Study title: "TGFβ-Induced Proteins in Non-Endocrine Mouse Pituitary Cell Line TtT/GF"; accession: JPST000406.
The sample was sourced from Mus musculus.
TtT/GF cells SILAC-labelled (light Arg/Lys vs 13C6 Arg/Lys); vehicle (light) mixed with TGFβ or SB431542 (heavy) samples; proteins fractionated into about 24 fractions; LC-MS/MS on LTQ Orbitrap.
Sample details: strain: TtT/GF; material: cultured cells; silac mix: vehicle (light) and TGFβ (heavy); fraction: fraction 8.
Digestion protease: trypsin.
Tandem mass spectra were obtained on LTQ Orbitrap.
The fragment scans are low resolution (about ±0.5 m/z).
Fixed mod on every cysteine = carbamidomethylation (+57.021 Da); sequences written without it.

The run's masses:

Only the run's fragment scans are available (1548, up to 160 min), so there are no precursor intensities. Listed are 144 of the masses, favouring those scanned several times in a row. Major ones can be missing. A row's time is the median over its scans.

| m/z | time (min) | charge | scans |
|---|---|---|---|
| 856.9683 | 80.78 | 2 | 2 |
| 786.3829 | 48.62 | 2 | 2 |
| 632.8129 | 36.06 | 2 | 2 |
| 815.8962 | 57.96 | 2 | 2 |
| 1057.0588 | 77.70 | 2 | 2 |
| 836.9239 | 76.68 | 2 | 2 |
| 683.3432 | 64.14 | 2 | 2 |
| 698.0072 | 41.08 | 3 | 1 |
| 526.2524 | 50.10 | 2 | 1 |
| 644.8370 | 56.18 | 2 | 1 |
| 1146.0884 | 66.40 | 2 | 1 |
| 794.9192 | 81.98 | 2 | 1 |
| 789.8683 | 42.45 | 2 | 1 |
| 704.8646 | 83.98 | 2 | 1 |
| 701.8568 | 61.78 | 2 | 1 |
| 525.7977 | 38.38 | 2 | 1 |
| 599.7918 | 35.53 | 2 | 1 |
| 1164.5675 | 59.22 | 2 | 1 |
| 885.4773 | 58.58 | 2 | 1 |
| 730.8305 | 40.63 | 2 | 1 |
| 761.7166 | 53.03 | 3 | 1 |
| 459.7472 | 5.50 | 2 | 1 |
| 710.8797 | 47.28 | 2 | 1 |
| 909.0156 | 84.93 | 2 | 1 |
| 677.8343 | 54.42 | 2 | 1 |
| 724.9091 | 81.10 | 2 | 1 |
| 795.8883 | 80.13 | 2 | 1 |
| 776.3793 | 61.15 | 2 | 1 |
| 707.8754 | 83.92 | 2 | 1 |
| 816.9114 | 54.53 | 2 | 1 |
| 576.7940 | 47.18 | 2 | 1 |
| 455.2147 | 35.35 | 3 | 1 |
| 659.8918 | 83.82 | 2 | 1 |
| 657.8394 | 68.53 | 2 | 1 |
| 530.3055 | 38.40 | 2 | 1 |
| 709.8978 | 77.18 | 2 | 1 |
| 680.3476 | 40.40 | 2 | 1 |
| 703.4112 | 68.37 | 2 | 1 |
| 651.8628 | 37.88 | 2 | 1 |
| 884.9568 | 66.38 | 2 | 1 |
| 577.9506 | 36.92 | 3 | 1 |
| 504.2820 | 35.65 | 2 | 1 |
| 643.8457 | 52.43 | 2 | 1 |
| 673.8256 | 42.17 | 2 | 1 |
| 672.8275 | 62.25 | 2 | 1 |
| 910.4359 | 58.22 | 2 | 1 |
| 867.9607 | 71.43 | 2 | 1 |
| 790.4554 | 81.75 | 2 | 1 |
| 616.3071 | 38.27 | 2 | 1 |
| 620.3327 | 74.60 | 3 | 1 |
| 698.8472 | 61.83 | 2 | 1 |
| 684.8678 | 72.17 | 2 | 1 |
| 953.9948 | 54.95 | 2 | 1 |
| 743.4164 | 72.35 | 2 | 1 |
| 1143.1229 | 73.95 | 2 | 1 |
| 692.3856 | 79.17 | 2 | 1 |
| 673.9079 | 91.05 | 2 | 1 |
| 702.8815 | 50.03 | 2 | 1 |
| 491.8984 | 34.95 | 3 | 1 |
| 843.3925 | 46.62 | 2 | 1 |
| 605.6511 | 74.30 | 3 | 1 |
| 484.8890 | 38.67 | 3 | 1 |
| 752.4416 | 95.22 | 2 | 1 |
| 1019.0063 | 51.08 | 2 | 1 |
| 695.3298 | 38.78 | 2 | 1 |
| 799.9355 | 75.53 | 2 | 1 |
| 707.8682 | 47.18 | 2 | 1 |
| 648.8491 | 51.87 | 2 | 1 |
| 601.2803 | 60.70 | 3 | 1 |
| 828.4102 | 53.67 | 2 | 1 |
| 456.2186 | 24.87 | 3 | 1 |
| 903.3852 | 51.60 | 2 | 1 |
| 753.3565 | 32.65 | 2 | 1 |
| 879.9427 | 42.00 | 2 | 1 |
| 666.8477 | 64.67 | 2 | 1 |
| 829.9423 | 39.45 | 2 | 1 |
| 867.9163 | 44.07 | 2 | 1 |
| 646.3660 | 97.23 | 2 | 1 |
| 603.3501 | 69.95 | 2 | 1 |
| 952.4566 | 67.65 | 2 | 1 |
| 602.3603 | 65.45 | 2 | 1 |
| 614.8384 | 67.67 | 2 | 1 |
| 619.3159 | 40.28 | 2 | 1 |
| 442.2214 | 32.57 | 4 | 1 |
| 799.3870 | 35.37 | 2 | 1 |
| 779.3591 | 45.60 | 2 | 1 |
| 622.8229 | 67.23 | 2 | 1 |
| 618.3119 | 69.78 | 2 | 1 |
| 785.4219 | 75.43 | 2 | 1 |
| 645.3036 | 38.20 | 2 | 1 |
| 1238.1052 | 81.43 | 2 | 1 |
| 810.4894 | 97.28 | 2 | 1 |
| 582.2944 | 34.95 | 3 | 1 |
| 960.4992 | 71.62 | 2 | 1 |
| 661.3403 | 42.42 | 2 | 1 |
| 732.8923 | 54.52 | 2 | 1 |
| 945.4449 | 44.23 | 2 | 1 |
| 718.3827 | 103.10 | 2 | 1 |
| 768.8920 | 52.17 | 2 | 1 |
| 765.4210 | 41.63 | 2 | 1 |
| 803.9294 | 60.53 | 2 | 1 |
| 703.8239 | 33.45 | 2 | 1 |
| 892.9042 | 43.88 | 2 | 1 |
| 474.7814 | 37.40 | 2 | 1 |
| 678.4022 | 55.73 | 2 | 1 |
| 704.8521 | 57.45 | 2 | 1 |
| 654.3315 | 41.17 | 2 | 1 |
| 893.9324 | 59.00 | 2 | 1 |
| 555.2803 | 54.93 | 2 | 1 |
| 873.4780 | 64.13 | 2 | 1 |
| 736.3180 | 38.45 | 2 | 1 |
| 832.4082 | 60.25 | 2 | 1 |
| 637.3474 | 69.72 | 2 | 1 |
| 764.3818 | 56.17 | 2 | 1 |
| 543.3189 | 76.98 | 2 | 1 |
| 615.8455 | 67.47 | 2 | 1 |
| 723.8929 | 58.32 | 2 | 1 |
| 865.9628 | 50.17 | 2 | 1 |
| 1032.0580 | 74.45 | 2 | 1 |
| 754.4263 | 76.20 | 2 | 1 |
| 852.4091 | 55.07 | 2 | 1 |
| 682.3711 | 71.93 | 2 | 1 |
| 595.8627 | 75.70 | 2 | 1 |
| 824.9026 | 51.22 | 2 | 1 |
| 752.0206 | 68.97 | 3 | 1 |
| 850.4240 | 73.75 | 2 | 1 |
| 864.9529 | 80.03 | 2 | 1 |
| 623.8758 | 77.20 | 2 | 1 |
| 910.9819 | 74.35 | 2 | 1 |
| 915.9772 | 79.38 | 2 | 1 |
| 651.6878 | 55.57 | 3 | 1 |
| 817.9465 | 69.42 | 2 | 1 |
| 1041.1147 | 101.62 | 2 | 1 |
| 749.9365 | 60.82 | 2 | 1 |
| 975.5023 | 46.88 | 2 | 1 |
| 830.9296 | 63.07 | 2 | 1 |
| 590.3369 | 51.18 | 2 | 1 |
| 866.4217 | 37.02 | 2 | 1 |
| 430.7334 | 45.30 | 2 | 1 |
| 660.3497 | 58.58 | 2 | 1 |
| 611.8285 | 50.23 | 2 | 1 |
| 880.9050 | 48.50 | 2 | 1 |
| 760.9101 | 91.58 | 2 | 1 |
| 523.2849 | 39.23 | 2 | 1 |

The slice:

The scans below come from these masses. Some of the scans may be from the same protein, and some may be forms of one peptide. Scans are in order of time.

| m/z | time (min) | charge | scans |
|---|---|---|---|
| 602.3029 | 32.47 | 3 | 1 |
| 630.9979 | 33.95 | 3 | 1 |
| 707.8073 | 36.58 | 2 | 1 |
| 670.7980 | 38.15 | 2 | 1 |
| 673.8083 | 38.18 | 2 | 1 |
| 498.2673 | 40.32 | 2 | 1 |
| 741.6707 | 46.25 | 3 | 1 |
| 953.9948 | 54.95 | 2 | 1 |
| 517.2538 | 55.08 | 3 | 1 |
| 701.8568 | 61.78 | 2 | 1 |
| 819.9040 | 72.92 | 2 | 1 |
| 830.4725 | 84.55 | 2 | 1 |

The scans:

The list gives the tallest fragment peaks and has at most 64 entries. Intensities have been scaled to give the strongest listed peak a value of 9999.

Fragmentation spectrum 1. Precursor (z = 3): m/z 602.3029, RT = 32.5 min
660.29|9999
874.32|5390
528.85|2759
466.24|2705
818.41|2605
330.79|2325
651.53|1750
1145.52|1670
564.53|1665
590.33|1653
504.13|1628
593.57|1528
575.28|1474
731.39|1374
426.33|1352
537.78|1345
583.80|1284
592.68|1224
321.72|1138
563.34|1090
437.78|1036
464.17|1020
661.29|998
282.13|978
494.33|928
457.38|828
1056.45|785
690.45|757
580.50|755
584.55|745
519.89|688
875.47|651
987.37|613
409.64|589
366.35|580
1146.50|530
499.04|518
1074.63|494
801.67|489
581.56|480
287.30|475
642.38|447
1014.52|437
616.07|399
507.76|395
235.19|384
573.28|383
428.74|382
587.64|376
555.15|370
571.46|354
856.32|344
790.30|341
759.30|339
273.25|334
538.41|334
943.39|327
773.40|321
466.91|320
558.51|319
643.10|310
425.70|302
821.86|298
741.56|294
Best candidate: R[Label:13C(6)]PEDAPSDLSAPHSSAR[Label:13C(6)], firm
Source protein: Serine/threonine-protein phosphatase 4 regulatory subunit 1 (Ppp4r1, Q8K2V1)
Labelled peaks: 235.19 is y2-NH3, 282.13 is y5 2+, 330.79 is y6 2+, 409.64 is y8 2+, 426.33 is y4, 437.78 is b8 2+, 457.38 is y9-H2O 2+, 466.24 is y9 2+, 494.33 is b9 2+, 504.13 is b4, 528.85 is b10-H2O 2+, 537.78 is b10 2+, 563.34 is y5, 573.28 is b11 2+, 575.28 is b5, 651.53 is y13 2+, 660.29 is y6, 661.29 is y6 iso1, 690.45 is b13 2+, 731.39 is y7, 759.30 is b7, 773.40 is y15 2+, 818.41 is y8, 821.86 is y16 2+, 874.32 is b8, 875.47 is b8 iso1, 987.37 is b9, 1056.45 is b10-H2O, 1074.63 is b10, 1145.52 is b11, 1146.50 is b11 iso1

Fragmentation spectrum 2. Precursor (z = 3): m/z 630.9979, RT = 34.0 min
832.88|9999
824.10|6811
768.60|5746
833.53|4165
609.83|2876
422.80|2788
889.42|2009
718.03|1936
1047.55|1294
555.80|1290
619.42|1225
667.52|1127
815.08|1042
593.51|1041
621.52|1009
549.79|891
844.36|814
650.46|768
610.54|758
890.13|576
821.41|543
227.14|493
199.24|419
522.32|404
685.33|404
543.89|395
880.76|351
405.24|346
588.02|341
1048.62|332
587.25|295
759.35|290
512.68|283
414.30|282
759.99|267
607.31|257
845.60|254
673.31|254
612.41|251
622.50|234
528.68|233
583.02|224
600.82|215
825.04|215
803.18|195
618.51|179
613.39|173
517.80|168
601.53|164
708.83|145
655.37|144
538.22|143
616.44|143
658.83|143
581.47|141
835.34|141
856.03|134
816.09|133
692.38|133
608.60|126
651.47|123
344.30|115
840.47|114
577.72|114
Best candidate: LLETTDR[Label:13C(6)]PDGHQNNLR[Label:13C(6)], firm
Source protein: Importin subunit beta-1 (Kpnb1, P70168)
Labelled peaks: 199.24 is a2, 227.14 is b2, 422.80 is y7 2+, 522.32 is y4, 528.68 is y9 2+, 543.89 is b10-H2O 2+, 555.80 is y14 3+, 593.51 is y15 3+, 600.82 is y10-H2O 2+, 609.83 is y10 2+, 612.41 is b11-H2O 2+, 621.52 is b11 2+, 650.46 is y5, 651.47 is y5 iso1, 667.52 is y11 2+, 673.31 is b6, 685.33 is b12 2+, 718.03 is y12 2+, 759.35 is y13-H2O 2+, 768.60 is y13 2+, 824.10 is y14-H2O 2+, 832.88 is y14 2+, 844.36 is y7, 889.42 is y15 2+, 1047.55 is b9, 1048.62 is b9 iso1

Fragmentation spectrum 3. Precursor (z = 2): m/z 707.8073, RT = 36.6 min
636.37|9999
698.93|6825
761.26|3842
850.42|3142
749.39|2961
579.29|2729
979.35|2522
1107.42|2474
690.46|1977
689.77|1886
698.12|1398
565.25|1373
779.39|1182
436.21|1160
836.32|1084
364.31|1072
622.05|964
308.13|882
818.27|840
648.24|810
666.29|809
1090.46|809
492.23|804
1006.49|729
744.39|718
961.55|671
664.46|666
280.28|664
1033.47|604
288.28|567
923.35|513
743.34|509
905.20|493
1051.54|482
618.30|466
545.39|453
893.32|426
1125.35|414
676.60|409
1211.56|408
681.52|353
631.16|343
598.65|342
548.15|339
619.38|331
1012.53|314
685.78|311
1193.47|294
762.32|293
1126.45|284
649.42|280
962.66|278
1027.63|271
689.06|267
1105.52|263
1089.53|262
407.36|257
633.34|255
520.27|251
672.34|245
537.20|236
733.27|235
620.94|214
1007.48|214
Best candidate: CFQETIGSQCGK, firm
Source protein: Latent-transforming growth factor beta-binding protein 1 (Ltbp1, Q8CG19)
Labelled peaks: 280.28 is a2, 308.13 is b2, 364.31 is y3, 436.21 is b3, 492.23 is y4, 537.20 is a4, 548.15 is b4-NH3, 565.25 is b4, 579.29 is y5, 618.30 is y6-H2O, 636.37 is y6, 648.24 is b5-H2O, 649.42 is b5-H2O iso1, 666.29 is b5, 698.93 is p-H2O 2+, 749.39 is y7, 779.39 is b6, 836.32 is b7, 850.42 is y8, 923.35 is b8, 961.55 is y9-H2O, 962.66 is y9-H2O iso1, 979.35 is y9, 1033.47 is b9-H2O, 1051.54 is b9, 1089.53 is y10-H2O, 1090.46 is y10-NH3, 1107.42 is y10, 1193.47 is b10-H2O, 1211.56 is b10

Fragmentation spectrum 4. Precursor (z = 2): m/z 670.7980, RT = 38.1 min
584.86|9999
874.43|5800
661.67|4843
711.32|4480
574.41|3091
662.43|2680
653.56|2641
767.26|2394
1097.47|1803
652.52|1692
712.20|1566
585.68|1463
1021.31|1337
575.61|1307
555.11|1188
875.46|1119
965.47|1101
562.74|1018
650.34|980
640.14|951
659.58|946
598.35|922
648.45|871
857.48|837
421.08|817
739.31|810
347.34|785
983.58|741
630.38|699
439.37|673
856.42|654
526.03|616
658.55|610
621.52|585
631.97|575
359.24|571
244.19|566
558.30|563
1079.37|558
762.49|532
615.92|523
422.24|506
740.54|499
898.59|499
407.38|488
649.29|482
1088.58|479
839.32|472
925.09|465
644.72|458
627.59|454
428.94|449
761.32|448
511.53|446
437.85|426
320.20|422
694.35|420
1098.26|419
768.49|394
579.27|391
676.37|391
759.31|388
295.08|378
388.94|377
Best candidate: GDFFYHSENPK, firm
Source protein: Transmembrane protein 43 (Tmem43, Q9DBS1)
Labelled peaks: 244.19 is y2, 320.20 is b3, 437.85 is y7 2+, 574.41 is y5, 584.86 is y9 2+, 630.38 is b5, 661.67 is p-H2O 2+, 694.35 is y6-NH3, 711.32 is y6, 712.20 is y6 iso1, 739.31 is a6, 767.26 is b6, 856.42 is y7-H2O, 874.43 is y7, 875.46 is y7 iso1, 965.47 is b8-H2O, 1079.37 is b9-H2O, 1097.47 is b9

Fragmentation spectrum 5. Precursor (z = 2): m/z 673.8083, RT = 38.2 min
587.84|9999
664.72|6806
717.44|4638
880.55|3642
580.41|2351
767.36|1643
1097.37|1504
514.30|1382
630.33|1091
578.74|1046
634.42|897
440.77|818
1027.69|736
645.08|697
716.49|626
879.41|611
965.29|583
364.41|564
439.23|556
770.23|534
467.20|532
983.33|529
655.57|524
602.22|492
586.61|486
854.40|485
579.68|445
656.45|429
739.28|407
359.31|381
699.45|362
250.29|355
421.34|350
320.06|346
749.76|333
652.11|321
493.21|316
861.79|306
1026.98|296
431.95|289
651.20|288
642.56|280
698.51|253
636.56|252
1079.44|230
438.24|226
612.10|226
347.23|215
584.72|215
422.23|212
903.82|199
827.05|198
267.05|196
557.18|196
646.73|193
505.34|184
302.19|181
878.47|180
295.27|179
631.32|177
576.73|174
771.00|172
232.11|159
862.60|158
Compared with scan 4, this peptide measures about 6.02 Da heavier. The peaks in common include scan 4's b3, b5, b6 and b9. Moved by the same mass, divided by the ion's charge: that scan's y2 to 250.29, y5 to 580.41, y6 to 717.44, y7 to 880.55, y7 2+ to 440.77.
Best candidate: GDFFYHSENPK[Label:13C(6)], firm
Source protein: Transmembrane protein 43 (Tmem43, Q9DBS1)
Labelled peaks: 250.29 is y2, 320.06 is b3, 347.23 is y3-NH3, 359.31 is y6 2+, 364.41 is y3, 439.23 is a4, 440.77 is y7 2+, 467.20 is b4, 493.21 is y4, 514.30 is y8 2+, 578.74 is y9-H2O 2+, 580.41 is y5, 587.84 is y9 2+, 630.33 is b5, 631.32 is b5 iso1, 664.72 is p-H2O 2+, 699.45 is y6-H2O, 717.44 is y6, 767.36 is b6, 854.40 is b7, 880.55 is y7, 983.33 is b8, 1027.69 is y8, 1079.44 is b9-H2O, 1097.37 is b9

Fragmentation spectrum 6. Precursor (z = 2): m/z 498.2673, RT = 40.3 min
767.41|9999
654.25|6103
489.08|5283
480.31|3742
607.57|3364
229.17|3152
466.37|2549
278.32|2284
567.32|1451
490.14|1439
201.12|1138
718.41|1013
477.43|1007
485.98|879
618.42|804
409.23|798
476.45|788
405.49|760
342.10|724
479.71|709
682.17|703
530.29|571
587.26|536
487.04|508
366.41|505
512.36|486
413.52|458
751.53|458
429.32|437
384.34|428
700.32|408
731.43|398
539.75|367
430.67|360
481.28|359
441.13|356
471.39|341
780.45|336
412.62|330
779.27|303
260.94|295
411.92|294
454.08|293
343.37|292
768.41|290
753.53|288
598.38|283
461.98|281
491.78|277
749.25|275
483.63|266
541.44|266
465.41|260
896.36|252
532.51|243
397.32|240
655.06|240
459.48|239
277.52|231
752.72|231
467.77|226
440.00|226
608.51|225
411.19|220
Best candidate: VELSTGMPR[Label:13C(6)], firm
Source protein: Serine/arginine-rich splicing factor 7 (Srsf7, Q8BL97)
Labelled peaks: 201.12 is a2, 229.17 is b2, 278.32 is y2, 409.23 is y3, 411.19 is b4-H2O, 429.32 is b4, 466.37 is y4, 489.08 is p-H2O 2+, 512.36 is b5-H2O, 530.29 is b5, 567.32 is y5, 587.26 is b6, 654.25 is y6, 655.06 is y6 iso1, 700.32 is b7-H2O, 718.41 is b7, 767.41 is y7, 768.41 is y7 iso1

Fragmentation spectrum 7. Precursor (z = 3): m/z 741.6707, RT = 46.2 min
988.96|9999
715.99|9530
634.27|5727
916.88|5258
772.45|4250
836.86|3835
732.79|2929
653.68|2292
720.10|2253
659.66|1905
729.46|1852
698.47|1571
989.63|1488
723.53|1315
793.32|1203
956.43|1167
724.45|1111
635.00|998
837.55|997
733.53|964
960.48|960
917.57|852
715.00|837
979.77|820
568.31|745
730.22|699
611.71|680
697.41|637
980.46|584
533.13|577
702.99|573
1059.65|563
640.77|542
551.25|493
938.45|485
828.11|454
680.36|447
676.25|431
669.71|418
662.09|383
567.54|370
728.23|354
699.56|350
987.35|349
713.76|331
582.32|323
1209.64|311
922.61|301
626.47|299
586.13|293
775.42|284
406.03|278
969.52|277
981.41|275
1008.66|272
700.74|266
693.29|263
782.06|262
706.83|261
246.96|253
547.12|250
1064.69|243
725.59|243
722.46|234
Best candidate: DMGSCEIYPQTIQHNPNGR[Label:13C(6)], firm
Source protein: Coatomer subunit beta' (Copb2, O55029)
Labelled peaks: 246.96 is b2, 533.13 is b5-H2O, 551.25 is b5, 634.27 is y11 2+, 659.66 is y17 3+, 662.09 is b6-H2O, 680.36 is b6, 698.47 is b12 2+, 715.99 is y12 2+, 772.45 is y13 2+, 793.32 is b7, 836.86 is y14 2+, 916.88 is y15 2+, 956.43 is b8, 960.48 is y16 2+, 988.96 is y17 2+

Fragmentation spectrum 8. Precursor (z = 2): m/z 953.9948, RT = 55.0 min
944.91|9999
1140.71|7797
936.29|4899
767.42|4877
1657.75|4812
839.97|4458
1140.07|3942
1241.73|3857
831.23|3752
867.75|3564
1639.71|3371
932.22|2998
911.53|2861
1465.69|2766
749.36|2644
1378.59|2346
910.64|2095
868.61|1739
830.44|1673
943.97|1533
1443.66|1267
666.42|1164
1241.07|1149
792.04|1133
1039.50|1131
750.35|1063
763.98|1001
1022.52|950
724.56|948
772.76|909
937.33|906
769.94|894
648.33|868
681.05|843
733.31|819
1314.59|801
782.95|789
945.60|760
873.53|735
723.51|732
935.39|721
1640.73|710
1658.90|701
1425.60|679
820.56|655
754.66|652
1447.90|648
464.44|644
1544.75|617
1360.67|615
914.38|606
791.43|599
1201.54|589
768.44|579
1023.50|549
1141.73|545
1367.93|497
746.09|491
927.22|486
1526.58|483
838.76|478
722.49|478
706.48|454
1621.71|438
Best candidate: LDNVSHTPSSYIETLPK[Label:13C(6)], firm
Source protein: Nucleosome assembly protein 1-like 4 (Nap1l4, Q78ZA7)
Labelled peaks: 464.44 is y4, 648.33 is b6-H2O, 666.42 is b6, 681.05 is y12-H2O 2+, 706.48 is y6, 722.49 is b13 2+, 724.56 is y13-H2O 2+, 733.31 is y13 2+, 749.36 is b7-H2O, 767.42 is b7, 768.44 is b7 iso1, 782.95 is y14 2+, 839.97 is y15 2+, 944.91 is p-H2O 2+, 1140.71 is y10, 1141.73 is y10 iso1, 1201.54 is b11, 1241.73 is y11, 1314.59 is b12, 1360.67 is y12-H2O, 1378.59 is y12, 1425.60 is b13-H2O, 1443.66 is b13, 1447.90 is y13-H2O, 1465.69 is y13, 1526.58 is b14-H2O, 1544.75 is b14, 1639.71 is b15-H2O, 1657.75 is b15, 1658.90 is b15 iso1

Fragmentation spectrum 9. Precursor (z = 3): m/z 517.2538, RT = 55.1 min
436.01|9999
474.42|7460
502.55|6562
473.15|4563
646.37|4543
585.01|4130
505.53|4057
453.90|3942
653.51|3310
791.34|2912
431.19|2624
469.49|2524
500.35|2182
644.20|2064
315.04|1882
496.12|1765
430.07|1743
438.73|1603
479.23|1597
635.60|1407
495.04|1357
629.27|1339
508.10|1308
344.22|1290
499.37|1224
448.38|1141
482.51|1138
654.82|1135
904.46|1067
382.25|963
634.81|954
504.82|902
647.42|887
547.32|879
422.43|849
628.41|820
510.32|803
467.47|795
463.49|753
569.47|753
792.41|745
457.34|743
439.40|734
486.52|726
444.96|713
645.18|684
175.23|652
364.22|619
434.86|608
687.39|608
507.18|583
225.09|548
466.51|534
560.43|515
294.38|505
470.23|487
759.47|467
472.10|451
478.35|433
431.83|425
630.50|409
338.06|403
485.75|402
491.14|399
Best candidate: DEHFDFIQSHIR[Label:13C(6)], firm
Source protein: Cytoplasmic dynein 1 light intermediate chain 1 (Dync1li1, Q8R1Q8)
Labelled peaks: 294.38 is y2, 382.25 is b3, 431.19 is y3, 436.01 is y10 3+, 453.90 is y7 2+, 479.23 is y11 3+, 500.35 is y4-H2O, 560.43 is b9 2+, 585.01 is y9 2+, 644.20 is b5, 645.18 is b5 iso1, 646.37 is y5, 647.42 is y5 iso1, 653.51 is y10 2+, 759.47 is y6, 791.34 is b6, 792.41 is b6 iso1, 904.46 is b7

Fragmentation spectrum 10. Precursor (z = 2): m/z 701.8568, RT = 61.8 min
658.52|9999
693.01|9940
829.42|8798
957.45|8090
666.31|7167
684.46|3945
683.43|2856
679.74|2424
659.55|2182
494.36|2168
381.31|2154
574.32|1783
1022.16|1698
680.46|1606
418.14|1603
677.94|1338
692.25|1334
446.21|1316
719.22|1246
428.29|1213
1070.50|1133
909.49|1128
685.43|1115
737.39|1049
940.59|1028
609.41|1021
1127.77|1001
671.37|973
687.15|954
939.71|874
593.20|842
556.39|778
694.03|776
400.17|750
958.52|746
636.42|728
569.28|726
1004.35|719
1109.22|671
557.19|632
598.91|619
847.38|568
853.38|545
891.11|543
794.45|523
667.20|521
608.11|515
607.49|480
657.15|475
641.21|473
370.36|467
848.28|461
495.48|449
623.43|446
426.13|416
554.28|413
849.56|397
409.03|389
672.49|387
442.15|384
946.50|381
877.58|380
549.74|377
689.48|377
Best candidate: MGSGIQYGDISLR[Label:13C(6)], firm
Source protein: Ras-related protein Rab-4B (Rab4b, Q91ZR1)
Labelled peaks: 381.31 is y3, 418.14 is a5, 428.29 is b5-H2O, 446.21 is b5, 494.36 is y4, 495.48 is y4 iso1, 556.39 is b6-H2O, 574.32 is b6, 609.41 is y5, 636.42 is y12 2+, 666.31 is y6, 667.20 is y6 iso1, 693.01 is p-H2O 2+, 719.22 is b7-H2O, 737.39 is b7, 794.45 is b8, 829.42 is y7, 909.49 is b9, 957.45 is y8, 958.52 is y8 iso1, 1004.35 is b10-H2O, 1070.50 is y9, 1127.77 is y10

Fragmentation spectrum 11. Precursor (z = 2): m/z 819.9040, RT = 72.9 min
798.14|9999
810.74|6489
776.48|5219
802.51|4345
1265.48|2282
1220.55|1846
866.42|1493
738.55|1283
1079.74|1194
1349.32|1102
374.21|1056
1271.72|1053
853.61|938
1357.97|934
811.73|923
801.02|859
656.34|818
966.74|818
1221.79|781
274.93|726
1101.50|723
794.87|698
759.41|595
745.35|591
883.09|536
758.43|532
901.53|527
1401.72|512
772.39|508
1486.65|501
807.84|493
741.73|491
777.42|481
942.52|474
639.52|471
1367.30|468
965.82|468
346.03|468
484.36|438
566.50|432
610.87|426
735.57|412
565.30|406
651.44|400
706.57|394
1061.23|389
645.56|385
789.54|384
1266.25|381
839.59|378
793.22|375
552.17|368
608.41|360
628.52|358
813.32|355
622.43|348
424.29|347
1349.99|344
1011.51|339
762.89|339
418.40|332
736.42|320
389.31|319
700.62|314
Best candidate: CNVWILDGDLYHK[Label:13C(6)], firm
Source protein: Cytoplasmic dynein 1 light intermediate chain 1 (Dync1li1, Q8R1Q8) (or a close relative)
Labelled peaks: 374.21 is b3, 566.50 is y4, 645.56 is a5, 656.34 is b5-NH3, 738.55 is y6, 810.74 is p-H2O 2+, 853.61 is y7, 901.53 is b7, 966.74 is y8, 1079.74 is y9, 1265.48 is y10, 1486.65 is b12

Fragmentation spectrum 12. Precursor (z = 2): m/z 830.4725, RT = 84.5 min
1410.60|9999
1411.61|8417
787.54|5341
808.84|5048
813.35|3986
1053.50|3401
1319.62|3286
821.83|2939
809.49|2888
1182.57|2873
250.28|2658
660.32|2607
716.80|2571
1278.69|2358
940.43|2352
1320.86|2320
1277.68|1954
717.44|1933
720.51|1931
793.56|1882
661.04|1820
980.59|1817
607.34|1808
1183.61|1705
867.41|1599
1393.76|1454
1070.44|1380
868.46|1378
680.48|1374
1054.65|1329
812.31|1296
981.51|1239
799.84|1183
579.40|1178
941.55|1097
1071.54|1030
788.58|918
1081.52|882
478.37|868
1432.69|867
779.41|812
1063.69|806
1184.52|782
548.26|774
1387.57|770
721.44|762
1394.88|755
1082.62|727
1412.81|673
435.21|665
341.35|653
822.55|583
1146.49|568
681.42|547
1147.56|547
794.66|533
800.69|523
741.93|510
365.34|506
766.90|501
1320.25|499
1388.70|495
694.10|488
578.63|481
Best candidate: NIIHELFLTTLDPK[Label:13C(6)], firm
Source protein: Acyl-coenzyme A thioesterase 9, mitochondrial (Acot9, Q9R0X4)
Labelled peaks: 250.28 is y2, 341.35 is b3, 365.34 is y3, 478.37 is y4 or b4, 579.40 is y5, 607.34 is b5, 660.32 is y11 2+, 680.48 is y6, 681.42 is y6 iso1, 716.80 is y12 2+, 720.51 is b6, 721.44 is b6 iso1, 793.56 is y7, 794.66 is y7 iso1, 867.41 is b7, 940.43 is y8, 941.55 is y8 iso1, 980.59 is b8, 981.51 is b8 iso1, 1053.50 is y9, 1054.65 is y9 iso1, 1081.52 is b9, 1082.62 is b9 iso1, 1182.57 is y10 or b10, 1277.68 is b11-H2O, 1278.69 is b11-NH3, 1319.62 is y11, 1393.76 is b12-NH3, 1394.88 is b12-NH3 iso1, 1410.60 is b12, 1411.61 is b12 iso1, 1432.69 is y12

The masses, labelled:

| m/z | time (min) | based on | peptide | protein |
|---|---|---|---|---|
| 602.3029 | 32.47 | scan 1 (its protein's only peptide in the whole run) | R[Label:13C(6)]PEDAPSDLSAPHSSAR[Label:13C(6)] | Ppp4r1 (rests on one peptide) |
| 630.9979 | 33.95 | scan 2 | LLETTDR[Label:13C(6)]PDGHQNNLR[Label:13C(6)] | Kpnb1 |
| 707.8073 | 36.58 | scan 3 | CFQETIGSQCGK | Ltbp1 |
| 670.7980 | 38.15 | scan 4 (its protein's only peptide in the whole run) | GDFFYHSENPK | Tmem43 (rests on one peptide) |
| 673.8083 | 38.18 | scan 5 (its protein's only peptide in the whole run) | GDFFYHSENPK[Label:13C(6)] | Tmem43 (rests on one peptide) |
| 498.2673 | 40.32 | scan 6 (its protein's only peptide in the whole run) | VELSTGMPR[Label:13C(6)] | Srsf7 (rests on one peptide) |
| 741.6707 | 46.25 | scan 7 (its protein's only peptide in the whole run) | DMGSCEIYPQTIQHNPNGR[Label:13C(6)] | Copb2 (rests on one peptide) |
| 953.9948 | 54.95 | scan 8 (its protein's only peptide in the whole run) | LDNVSHTPSSYIETLPK[Label:13C(6)] | Nap1l4 (rests on one peptide) |
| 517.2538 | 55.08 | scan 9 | DEHFDFIQSHIR[Label:13C(6)] | Dync1li1 |
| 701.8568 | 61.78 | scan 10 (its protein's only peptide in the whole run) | MGSGIQYGDISLR[Label:13C(6)] | Rab4b (rests on one peptide) |
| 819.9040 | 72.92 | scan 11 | CNVWILDGDLYHK[Label:13C(6)] | Dync1li1 (or a close relative) |
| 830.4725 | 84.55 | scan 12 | NIIHELFLTTLDPK[Label:13C(6)] | Acot9 |

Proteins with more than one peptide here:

- Scans 9 and 11: 2 peptides of Cytoplasmic dynein 1 light intermediate chain 1 (Dync1li1, Q8R1Q8). These scans cover residues 117-129 and 261-272 of its 523 residues. 1 of the peptides could also come from a close relative.